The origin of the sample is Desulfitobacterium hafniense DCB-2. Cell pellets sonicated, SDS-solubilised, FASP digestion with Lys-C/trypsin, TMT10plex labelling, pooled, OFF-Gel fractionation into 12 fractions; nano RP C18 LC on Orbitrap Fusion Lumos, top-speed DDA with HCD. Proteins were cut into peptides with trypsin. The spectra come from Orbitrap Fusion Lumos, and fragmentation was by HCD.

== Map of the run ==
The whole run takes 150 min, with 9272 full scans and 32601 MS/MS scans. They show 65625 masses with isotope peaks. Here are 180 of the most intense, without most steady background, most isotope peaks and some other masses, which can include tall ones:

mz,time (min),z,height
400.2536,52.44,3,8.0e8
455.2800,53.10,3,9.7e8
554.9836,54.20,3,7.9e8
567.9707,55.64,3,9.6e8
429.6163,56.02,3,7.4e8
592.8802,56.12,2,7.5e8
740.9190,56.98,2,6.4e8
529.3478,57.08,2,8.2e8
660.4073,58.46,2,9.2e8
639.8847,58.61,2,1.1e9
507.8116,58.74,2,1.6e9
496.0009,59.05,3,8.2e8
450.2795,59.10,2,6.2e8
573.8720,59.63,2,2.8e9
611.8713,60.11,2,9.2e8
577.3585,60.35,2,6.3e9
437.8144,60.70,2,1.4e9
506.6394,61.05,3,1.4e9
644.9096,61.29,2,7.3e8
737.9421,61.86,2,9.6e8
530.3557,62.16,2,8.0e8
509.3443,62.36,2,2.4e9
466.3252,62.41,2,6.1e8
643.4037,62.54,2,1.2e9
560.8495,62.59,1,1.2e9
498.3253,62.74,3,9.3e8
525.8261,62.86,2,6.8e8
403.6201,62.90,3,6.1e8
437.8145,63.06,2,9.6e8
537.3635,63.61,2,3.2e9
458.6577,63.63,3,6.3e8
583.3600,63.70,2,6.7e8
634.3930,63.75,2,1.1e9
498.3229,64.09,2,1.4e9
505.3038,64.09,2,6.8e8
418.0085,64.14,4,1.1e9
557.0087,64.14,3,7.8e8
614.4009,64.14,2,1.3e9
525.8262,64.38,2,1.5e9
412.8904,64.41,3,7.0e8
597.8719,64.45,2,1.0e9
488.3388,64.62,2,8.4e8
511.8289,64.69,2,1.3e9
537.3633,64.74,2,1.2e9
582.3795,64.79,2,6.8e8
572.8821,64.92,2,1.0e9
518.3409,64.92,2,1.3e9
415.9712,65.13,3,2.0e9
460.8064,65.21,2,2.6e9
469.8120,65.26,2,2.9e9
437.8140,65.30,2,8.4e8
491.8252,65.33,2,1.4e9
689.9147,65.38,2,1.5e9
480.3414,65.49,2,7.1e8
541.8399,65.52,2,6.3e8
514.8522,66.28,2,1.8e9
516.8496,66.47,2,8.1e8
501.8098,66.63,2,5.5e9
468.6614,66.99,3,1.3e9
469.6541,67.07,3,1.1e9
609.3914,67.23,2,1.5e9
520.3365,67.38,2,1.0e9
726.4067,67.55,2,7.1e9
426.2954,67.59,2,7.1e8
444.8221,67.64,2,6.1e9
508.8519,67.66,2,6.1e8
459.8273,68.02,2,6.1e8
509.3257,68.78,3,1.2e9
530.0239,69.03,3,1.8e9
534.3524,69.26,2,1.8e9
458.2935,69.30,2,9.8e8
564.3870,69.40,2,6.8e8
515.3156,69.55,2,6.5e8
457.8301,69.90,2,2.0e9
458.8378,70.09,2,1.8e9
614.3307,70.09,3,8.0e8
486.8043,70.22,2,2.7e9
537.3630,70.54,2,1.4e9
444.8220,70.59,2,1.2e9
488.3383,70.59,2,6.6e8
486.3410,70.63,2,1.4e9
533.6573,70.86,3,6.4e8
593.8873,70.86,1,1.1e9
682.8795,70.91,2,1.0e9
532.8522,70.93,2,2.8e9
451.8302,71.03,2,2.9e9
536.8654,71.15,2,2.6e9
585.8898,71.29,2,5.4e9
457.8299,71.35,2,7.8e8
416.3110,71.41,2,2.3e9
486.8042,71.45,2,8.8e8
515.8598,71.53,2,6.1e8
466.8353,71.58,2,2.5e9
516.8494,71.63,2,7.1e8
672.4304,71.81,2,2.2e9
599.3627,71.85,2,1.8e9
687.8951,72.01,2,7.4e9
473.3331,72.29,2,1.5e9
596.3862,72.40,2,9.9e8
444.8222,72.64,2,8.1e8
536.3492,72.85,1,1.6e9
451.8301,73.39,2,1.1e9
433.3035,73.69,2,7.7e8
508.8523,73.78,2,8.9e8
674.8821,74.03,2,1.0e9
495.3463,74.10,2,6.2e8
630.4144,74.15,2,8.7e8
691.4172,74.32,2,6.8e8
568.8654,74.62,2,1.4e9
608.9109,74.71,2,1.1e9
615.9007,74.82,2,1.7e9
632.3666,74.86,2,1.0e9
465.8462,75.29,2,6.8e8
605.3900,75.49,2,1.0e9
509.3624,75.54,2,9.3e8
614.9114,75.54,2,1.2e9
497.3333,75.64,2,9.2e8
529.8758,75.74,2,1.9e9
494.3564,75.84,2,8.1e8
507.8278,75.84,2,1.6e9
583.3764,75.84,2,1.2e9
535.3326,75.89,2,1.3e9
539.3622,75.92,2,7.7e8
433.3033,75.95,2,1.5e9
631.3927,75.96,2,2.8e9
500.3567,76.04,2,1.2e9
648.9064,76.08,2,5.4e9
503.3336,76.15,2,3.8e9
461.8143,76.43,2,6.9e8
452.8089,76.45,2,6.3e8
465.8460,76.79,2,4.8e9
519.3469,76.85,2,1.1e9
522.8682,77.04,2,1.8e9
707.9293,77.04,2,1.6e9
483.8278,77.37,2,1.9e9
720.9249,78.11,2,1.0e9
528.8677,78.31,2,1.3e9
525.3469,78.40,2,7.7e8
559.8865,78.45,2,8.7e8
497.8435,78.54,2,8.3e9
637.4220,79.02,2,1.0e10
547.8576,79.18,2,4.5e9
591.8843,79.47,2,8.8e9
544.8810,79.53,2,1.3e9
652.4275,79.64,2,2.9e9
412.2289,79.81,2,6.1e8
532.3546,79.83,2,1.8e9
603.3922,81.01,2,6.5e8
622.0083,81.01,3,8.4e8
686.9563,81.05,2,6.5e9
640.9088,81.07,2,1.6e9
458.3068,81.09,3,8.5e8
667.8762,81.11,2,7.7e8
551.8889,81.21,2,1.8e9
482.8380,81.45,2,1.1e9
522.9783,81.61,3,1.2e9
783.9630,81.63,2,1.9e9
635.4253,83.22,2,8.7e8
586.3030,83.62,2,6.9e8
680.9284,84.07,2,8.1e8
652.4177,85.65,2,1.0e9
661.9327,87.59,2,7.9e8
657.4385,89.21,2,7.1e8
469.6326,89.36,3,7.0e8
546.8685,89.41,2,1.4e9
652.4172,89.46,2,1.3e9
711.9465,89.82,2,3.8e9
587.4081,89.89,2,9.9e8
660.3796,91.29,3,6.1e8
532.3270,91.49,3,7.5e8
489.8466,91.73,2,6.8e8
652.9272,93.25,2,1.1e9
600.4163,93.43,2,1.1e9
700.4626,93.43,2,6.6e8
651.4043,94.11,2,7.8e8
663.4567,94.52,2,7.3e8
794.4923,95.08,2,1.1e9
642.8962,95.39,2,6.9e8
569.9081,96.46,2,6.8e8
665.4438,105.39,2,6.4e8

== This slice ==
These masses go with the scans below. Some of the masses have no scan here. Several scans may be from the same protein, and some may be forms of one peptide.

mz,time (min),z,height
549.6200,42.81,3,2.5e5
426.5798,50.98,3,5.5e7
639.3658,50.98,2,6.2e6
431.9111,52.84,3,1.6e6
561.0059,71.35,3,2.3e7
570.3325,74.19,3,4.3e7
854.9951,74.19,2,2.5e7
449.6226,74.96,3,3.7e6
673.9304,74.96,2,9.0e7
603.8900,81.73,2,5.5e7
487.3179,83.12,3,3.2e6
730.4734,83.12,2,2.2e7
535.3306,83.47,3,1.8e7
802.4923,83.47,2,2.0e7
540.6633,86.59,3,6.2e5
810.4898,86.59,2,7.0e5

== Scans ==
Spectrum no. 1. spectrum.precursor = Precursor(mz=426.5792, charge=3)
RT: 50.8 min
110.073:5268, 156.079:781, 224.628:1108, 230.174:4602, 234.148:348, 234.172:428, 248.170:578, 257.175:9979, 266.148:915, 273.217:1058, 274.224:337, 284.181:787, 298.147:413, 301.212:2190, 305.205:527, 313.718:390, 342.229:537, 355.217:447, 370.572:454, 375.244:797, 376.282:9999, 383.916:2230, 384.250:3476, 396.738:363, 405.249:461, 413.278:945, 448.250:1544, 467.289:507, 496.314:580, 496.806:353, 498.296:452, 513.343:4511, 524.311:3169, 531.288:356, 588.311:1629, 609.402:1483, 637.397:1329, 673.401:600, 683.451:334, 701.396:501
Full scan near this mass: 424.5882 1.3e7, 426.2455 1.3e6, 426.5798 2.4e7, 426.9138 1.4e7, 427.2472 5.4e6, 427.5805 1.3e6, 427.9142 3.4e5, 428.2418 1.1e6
Peptide call: (tmt)-AM(ox)M(ox)GLHK(tmt) - secure
Peak labels: 376.282 y1, 513.343 y2, 257.175 y2 2+, 313.718 y3 2+, 683.451 y4, 342.229 y4 2+, 301.212 b1, 448.250 b2, 496.314 y2-NH3, 609.402 y3-NH3, 305.205 y3-NH3 2+, 384.250 b2-CH4SO, 531.288 b3-CH4SO, 588.311 b4-CH4SO, 701.396 b5-CH4SO, 273.217 a1, 405.249 parent-CH4SO 3+, 110.073 imm(H), 230.174 whole tag

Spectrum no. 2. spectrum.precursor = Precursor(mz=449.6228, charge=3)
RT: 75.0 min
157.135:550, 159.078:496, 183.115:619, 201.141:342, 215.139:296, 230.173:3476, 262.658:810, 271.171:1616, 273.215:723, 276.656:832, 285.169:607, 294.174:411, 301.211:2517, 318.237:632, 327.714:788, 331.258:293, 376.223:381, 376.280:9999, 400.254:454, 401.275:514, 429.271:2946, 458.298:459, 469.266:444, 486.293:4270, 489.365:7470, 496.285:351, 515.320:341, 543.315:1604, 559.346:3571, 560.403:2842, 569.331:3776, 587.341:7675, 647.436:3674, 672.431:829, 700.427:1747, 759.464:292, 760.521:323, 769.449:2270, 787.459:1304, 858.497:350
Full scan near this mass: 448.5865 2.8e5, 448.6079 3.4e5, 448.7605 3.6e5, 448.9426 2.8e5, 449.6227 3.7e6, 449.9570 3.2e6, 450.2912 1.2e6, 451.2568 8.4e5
Peptide call: (tmt)-AQGTLSALK(tmt) - secure
Peak labels: 376.280 y1, 489.365 y2, 560.403 y3, 647.436 y4, 760.521 y5, 301.211 b1, 429.271 b2, 486.293 b3, 587.341 b4, 700.427 b5, 787.459 b6, 858.497 b7, 515.320 y8-NH3 2+, 469.266 b3-NH3, 569.331 b4-H2O, 769.449 b6-H2O, 273.215 a1, 401.275 a2, 458.298 a3, 559.346 a4, 672.431 a5, 759.464 a6, 159.078 GT internal, 230.173 whole tag

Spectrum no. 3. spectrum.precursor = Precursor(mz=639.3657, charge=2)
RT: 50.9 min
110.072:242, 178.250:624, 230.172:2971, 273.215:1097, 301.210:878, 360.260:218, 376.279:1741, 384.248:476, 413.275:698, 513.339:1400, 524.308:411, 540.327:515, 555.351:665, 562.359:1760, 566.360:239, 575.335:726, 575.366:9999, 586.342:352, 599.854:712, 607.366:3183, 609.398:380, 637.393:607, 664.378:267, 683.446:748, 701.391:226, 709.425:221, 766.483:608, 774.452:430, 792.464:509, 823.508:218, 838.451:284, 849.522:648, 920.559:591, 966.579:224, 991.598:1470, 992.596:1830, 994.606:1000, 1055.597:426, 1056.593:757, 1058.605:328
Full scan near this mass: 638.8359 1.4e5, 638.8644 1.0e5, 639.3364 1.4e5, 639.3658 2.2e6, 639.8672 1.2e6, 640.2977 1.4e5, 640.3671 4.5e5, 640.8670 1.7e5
The same neutral mass as scan 1, at another charge and at about the same time. Shared peaks include that scan's b1, y1, y2 and y4.
Peptide call: (tmt)-AM(ox)M(ox)GLHK(tmt) - secure
Peak labels: 376.279 y1, 513.339 y2, 683.446 y4, 301.210 b1, 609.398 y3-NH3, 273.215 a1, 110.072 imm(H), 230.172 whole tag

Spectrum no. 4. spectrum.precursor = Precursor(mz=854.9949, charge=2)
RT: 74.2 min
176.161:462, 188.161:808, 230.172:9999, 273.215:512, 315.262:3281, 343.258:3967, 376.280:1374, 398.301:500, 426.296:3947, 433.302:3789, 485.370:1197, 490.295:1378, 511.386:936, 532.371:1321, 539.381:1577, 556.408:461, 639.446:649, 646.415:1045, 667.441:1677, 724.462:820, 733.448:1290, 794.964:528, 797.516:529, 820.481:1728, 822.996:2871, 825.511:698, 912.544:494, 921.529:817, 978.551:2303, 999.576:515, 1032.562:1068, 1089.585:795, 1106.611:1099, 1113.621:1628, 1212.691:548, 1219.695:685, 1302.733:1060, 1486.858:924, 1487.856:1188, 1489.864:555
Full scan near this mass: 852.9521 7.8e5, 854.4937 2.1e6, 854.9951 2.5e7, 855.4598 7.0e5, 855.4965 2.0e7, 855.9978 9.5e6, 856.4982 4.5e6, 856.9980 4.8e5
Peptide call: (tmt)-LM(ox)IQGTSSNVGK(tmt) - secure
Peak labels: 376.280 y1, 433.302 y2, 532.371 y3, 646.415 y4, 733.448 y5, 820.481 y6, 921.529 y7, 978.551 y8, 1106.611 y9, 1219.695 y10, 343.258 b1, 490.295 b2, 1089.585 y9-NH3, 1302.733 y11-CH4SO, 426.296 b2-CH4SO, 539.381 b3-CH4SO, 667.441 b4-CH4SO, 724.462 b5-CH4SO, 825.511 b6-CH4SO, 912.544 b7-CH4SO, 999.576 b8-CH4SO, 1113.621 b9-CH4SO, 1212.691 b10-CH4SO, 315.262 a1, 822.996 parent-CH4SO 2+, 230.172 whole tag

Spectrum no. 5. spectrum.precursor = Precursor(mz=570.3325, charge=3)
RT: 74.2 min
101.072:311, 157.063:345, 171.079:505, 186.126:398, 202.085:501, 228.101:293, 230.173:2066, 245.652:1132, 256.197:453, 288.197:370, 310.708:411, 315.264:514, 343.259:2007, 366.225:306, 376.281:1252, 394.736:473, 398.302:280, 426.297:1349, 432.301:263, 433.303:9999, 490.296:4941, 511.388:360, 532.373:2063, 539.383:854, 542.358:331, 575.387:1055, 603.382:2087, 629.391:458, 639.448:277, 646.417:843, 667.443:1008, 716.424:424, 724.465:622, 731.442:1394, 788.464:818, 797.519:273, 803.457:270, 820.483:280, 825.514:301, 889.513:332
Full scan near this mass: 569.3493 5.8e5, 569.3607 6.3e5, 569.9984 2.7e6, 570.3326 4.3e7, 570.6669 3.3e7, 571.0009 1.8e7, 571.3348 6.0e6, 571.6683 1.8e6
The same neutral mass as scan 4, in a different charge state and at about the same time. Recurring here: scan 4's b1, b2, y1, y2, y3, y4 and y6.
Peptide call: (tmt)-LM(ox)IQGTSSNVGK(tmt) - secure
Peak labels: 376.281 y1, 433.303 y2, 532.373 y3, 646.417 y4, 820.483 y6, 343.259 b1, 490.296 b2, 603.382 b3, 731.442 b4, 788.464 b5, 889.513 b6, 629.391 y4-NH3, 716.424 y5-NH3, 803.457 y6-NH3, 426.297 b2-CH4SO, 539.383 b3-CH4SO, 667.443 b4-CH4SO, 724.465 b5-CH4SO, 825.514 b6-CH4SO, 315.264 a1, 575.387 a3, 202.085 SN internal, 101.072 imm(Q), 230.173 whole tag

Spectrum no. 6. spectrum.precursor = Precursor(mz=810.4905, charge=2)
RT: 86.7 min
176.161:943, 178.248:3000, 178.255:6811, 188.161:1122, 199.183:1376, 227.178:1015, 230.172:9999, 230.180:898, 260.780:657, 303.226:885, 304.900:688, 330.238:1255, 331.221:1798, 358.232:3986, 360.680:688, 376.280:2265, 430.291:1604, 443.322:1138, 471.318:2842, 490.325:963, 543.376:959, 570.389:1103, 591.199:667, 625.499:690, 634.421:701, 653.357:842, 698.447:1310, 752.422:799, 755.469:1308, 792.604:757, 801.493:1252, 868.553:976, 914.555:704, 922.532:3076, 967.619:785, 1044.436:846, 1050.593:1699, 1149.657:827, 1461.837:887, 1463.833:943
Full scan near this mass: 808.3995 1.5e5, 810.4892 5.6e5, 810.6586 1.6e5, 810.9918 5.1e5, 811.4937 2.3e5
Peptide call: (tmt)-QLVQGIVM(diox)NK(tmt) - probable
Peak labels: 376.280 y1, 490.325 y2, 653.357 y3, 752.422 y4, 922.532 y6, 1050.593 y7, 1149.657 y8, 358.232 b1, 471.318 b2, 570.389 b3, 698.447 b4, 755.469 b5, 868.553 b6, 967.619 b7, 330.238 a1, 443.322 a2, 230.172 whole tag

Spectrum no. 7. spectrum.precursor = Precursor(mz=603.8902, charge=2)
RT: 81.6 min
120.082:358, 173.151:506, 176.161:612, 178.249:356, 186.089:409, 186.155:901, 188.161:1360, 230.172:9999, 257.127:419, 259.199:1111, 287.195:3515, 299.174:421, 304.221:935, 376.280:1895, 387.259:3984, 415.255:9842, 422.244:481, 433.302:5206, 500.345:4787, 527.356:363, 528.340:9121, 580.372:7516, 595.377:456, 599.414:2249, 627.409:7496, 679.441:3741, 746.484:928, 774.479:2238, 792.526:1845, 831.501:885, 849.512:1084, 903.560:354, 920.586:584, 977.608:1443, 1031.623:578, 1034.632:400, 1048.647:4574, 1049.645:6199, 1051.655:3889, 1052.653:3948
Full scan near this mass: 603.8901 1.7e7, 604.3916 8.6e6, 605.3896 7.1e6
Peptide call: (tmt)-GQLVFGK(tmt) - secure
Peak labels: 376.280 y1, 433.302 y2, 580.372 y3, 679.441 y4, 792.526 y5, 920.586 y6, 287.195 b1, 415.255 b2, 528.340 b3, 627.409 b4, 774.479 b5, 831.501 b6, 903.560 y6-NH3, 259.199 a1, 387.259 a2, 500.345 a3, 599.414 a4, 746.484 a5, 595.377 parent-NH3 2+, 120.082 imm(F), 230.172 whole tag

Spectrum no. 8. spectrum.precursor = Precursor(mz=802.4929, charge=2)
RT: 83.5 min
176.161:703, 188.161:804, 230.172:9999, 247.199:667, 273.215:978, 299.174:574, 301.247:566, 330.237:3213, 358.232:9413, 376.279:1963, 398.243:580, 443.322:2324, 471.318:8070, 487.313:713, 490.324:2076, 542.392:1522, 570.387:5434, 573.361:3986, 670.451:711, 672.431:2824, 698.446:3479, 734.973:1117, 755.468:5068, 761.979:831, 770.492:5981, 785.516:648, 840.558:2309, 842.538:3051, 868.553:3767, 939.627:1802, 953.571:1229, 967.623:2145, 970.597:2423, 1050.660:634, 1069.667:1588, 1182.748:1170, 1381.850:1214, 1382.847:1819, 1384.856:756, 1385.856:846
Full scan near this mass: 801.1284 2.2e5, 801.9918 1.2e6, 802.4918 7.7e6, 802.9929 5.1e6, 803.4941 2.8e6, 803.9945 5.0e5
Against scan 6, the neutral mass is about 16.00 Da lighter. Recurring here: that scan's b2, b3, b4, b5, b6, b7, y1 and y2.
Peptide call: (tmt)-QLVQGIVM(ox)NK(tmt) - secure
Peak labels: 376.279 y1, 490.324 y2, 358.232 b1, 471.318 b2, 570.387 b3, 698.446 b4, 755.468 b5, 868.553 b6, 967.623 b7, 573.361 y3-CH4SO, 672.431 y4-CH4SO, 785.516 y5-CH4SO, 842.538 y6-CH4SO, 970.597 y7-CH4SO, 1069.667 y8-CH4SO, 1182.748 y9-CH4SO, 1050.660 b8-CH4SO, 330.237 a1, 443.322 a2, 542.392 a3, 670.451 a4, 840.558 a6, 939.627 a7, 770.492 parent-CH4SO 2+, 299.174 QGI internal, 398.243 LVQG internal, 230.172 whole tag

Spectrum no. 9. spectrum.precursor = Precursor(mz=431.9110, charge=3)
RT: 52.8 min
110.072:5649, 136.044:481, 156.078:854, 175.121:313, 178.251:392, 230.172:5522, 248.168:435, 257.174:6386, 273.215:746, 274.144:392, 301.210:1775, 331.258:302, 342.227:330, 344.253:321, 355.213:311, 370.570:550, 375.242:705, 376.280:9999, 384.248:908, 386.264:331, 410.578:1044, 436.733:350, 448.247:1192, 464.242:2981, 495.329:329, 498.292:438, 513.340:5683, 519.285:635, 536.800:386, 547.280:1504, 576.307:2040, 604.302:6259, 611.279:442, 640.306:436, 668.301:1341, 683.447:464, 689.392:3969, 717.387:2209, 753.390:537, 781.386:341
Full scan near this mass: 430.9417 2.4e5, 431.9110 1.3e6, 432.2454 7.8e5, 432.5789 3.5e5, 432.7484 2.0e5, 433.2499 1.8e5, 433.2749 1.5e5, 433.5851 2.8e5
Against scan 3, the neutral mass is about 15.99 Da heavier. Shared peaks include that scan's b1, y1, y2 and y4.
Peptide call: (tmt)-AM(ox)M(diox)GLHK(tmt) - probable
Peak labels: 376.280 y1, 513.340 y2, 257.174 y2 2+, 683.447 y4, 342.227 y4 2+, 301.210 b1, 448.247 b2, 611.279 b3, 668.301 b4, 781.386 b5, 495.329 y2-H2O, 384.248 b2-CH4SO, 547.280 b3-CH4SO, 604.302 b4-CH4SO, 717.387 b5-CH4SO, 273.215 a1, 640.306 a4, 753.390 a5, 410.578 parent-CH4SO 3+, 110.072 imm(H), 230.172 whole tag

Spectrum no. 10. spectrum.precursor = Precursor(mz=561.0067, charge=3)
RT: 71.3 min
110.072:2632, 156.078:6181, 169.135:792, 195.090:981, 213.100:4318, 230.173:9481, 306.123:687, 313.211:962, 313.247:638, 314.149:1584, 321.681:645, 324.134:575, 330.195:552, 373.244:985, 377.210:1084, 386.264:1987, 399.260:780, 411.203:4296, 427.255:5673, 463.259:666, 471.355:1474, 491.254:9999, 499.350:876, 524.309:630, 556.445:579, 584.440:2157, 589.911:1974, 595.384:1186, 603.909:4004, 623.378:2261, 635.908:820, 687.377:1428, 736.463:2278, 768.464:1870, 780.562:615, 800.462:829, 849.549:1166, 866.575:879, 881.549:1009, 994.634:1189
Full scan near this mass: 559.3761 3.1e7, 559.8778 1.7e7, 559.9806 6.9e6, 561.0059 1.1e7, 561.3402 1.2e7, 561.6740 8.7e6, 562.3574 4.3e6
Peptide call: (tmt)-M(ox)NPVLLK(tmt)PTGH - secure
Peak labels: 156.078 y1, 213.100 y2, 314.149 y3, 411.203 y4, 768.464 y5, 881.549 y6, 994.634 y7, 377.210 b1, 491.254 b2, 687.377 b4, 800.462 b5, 635.908 b7 2+, 195.090 y2-H2O, 427.255 b2-CH4SO, 524.309 b3-CH4SO, 623.378 b4-CH4SO, 736.463 b5-CH4SO, 849.549 b6-CH4SO, 463.259 a2, 471.355 LK(tmt) internal, 584.440 LLK(tmt) internal, 780.562 PVLLK(tmt) internal, 110.072 imm(H), 230.173 whole tag

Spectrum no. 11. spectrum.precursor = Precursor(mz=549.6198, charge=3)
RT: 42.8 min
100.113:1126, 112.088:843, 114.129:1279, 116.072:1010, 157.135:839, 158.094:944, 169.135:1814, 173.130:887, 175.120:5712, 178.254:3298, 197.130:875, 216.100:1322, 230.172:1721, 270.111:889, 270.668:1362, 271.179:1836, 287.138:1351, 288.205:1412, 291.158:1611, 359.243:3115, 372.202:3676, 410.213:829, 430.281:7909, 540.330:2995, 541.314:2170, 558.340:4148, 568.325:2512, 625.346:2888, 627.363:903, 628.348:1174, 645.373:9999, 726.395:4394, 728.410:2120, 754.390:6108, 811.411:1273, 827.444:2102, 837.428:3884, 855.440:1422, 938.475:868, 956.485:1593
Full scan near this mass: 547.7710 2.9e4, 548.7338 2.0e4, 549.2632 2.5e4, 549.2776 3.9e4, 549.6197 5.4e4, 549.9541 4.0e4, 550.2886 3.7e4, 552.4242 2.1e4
Peptide call: GGTRPVGETM(ox)SQAAIR - secure
Peak labels: 175.120 y1, 288.205 y2, 359.243 y3, 430.281 y4, 558.340 y5, 645.373 y6, 216.100 b3, 372.202 b4, 568.325 b6, 625.346 b7, 754.390 b8, 855.440 b9, 158.094 y1-NH3, 271.179 y2-NH3, 541.314 y5-NH3, 627.363 y6-H2O, 628.348 y6-NH3, 728.410 y7-CH4SO, 837.428 b9-H2O, 938.475 b10-CH4SO, 540.330 a6, 726.395 a8, 827.444 a9, 169.135 PV-CO internal, 197.130 PV internal, 287.138 SQA internal, 112.088 imm(R-NH3)

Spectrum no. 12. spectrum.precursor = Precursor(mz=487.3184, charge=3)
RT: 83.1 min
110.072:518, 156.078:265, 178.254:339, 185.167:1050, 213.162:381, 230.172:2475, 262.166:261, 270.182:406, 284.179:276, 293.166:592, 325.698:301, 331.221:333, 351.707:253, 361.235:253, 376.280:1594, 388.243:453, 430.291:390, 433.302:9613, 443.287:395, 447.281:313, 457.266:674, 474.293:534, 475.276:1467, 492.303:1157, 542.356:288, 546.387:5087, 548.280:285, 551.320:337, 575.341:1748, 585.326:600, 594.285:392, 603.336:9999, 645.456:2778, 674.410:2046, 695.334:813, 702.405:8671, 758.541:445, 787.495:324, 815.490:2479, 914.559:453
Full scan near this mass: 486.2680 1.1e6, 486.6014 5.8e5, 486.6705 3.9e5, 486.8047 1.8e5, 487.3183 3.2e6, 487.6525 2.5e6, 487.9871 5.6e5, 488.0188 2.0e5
Peptide call: (tmt)-TGSQVIVLGK(tmt) - secure
Peak labels: 376.280 y1, 433.302 y2, 546.387 y3, 645.456 y4, 758.541 y5, 331.221 b1, 388.243 b2, 475.276 b3, 603.336 b4, 702.405 b5, 815.490 b6, 914.559 b7, 457.266 b3-H2O, 585.326 b4-H2O, 447.281 a3, 575.341 a4, 674.410 a5, 787.495 a6, 185.167 VI-CO internal, 213.162 VI internal, 270.182 VLG internal, 230.172 whole tag

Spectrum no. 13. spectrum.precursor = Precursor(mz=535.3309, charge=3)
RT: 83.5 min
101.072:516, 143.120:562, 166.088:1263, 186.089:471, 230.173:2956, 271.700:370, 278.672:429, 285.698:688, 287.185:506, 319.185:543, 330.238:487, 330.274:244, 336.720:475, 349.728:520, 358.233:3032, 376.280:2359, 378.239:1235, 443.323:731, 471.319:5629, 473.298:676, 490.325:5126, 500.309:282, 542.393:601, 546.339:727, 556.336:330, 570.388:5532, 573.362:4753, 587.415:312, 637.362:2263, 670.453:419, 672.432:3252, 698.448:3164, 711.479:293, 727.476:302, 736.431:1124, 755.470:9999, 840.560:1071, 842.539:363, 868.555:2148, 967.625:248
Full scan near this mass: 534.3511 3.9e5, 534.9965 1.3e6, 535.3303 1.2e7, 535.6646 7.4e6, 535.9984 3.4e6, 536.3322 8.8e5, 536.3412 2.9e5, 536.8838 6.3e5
The same neutral mass as scan 8, at another charge and at about the same time. Shared peaks include that scan's b2, b3, b4, b5, b6, b7, y1 and y2.
Peptide call: (tmt)-QLVQGIVM(ox)NK(tmt) - secure
Peak labels: 376.280 y1, 490.325 y2, 637.362 y3, 319.185 y3 2+, 736.431 y4, 358.233 b1, 471.319 b2, 570.388 b3, 698.448 b4, 755.470 b5, 868.555 b6, 967.625 b7, 473.298 y2-NH3, 573.362 y3-CH4SO, 287.185 y3-CH4SO 2+, 672.432 y4-CH4SO, 842.539 y6-CH4SO, 330.238 a1, 443.323 a2, 542.393 a3, 670.453 a4, 727.476 a5, 840.560 a6, 186.089 QG internal, 101.072 imm(Q), 230.173 whole tag

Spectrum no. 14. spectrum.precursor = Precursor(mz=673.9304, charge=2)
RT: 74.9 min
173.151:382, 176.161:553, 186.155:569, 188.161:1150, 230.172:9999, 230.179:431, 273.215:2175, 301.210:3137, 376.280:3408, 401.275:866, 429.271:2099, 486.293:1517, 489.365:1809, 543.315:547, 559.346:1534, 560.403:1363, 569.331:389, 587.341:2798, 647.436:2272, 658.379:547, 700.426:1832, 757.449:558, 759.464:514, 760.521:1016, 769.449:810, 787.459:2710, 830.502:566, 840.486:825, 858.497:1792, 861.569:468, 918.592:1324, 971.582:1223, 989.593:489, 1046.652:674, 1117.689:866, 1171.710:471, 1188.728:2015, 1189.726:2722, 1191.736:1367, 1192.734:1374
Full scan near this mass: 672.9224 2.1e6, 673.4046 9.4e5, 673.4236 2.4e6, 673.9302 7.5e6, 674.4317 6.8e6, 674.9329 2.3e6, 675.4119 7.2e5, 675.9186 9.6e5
Same neutral mass as scan 2, in a different charge state and at about the same time. The peaks in common include scan 2's b5, b6, b7, y1, y2, y3, y4 and y5.
Peptide call: (tmt)-AQGTLSALK(tmt) - secure
Peak labels: 376.280 y1, 489.365 y2, 560.403 y3, 647.436 y4, 760.521 y5, 861.569 y6, 918.592 y7, 1046.652 y8, 301.210 b1, 429.271 b2, 486.293 b3, 587.341 b4, 700.426 b5, 787.459 b6, 858.497 b7, 971.582 b8, 569.331 b4-H2O, 769.449 b6-H2O, 840.486 b7-H2O, 273.215 a1, 401.275 a2, 559.346 a4, 759.464 a6, 830.502 a7, 230.172 whole tag

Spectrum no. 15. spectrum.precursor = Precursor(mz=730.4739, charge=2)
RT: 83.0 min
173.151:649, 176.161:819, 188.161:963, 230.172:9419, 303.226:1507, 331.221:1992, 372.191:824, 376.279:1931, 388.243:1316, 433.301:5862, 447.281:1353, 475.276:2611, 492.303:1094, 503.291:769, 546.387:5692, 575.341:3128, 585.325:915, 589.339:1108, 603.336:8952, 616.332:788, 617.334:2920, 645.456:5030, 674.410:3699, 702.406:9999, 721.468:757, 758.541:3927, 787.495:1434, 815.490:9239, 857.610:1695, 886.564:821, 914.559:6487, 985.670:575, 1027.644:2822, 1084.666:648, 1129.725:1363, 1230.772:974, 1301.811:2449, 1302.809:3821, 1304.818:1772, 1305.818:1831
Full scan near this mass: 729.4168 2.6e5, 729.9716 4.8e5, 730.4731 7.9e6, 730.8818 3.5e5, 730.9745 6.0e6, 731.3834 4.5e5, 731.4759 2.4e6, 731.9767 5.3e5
Same neutral mass as scan 12, in a different charge state and at about the same time. Shared peaks include that scan's b5, b6, b7, y1, y2, y3, y4 and y5.
Peptide call: (tmt)-TGSQVIVLGK(tmt) - secure
Peak labels: 376.279 y1, 433.301 y2, 546.387 y3, 645.456 y4, 758.541 y5, 857.610 y6, 985.670 y7, 1129.725 y9, 331.221 b1, 388.243 b2, 475.276 b3, 603.336 b4, 702.406 b5, 815.490 b6, 914.559 b7, 1027.644 b8, 1084.666 b9, 585.325 b4-H2O, 303.226 a1, 447.281 a3, 575.341 a4, 674.410 a5, 787.495 a6, 886.564 a7, 721.468 parent-H2O 2+, 372.191 GSQV internal, 230.172 whole tag

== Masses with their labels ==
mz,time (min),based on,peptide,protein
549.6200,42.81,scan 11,GGTRPVGETM(ox)SQAAIR,cobQ
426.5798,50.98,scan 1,(tmt)-AM(ox)M(ox)GLHK(tmt),cobQ
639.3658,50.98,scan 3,(tmt)-AM(ox)M(ox)GLHK(tmt),cobQ
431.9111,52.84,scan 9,(tmt)-AM(ox)M(diox)GLHK(tmt),cobQ
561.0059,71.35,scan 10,(tmt)-M(ox)NPVLLK(tmt)PTGH,cobQ
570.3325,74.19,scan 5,(tmt)-LM(ox)IQGTSSNVGK(tmt),cobQ
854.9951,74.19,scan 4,(tmt)-LM(ox)IQGTSSNVGK(tmt),cobQ
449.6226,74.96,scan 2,(tmt)-AQGTLSALK(tmt),cobQ
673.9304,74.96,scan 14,(tmt)-AQGTLSALK(tmt),cobQ
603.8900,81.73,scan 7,(tmt)-GQLVFGK(tmt),Purine nucleoside phosphorylase (B8FPN4)
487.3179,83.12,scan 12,(tmt)-TGSQVIVLGK(tmt),cobQ
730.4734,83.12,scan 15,(tmt)-TGSQVIVLGK(tmt),cobQ
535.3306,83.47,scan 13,(tmt)-QLVQGIVM(ox)NK(tmt),cobQ
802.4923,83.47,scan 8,(tmt)-QLVQGIVM(ox)NK(tmt),cobQ
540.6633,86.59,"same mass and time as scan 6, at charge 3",(tmt)-QLVQGIVM(diox)NK(tmt),cobQ
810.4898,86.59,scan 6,(tmt)-QLVQGIVM(diox)NK(tmt),cobQ

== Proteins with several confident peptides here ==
- Scans 1, 2, 3, 4, 5, 6, 8, 9, 10, 11, 12, 13, 14 and 15: 7 peptides of Cobyric acid synthase (cobQ, B8G242). These scans cover residues 10-21, 79-108, 194-203, 470-485 and 507-513 of its 514 residues.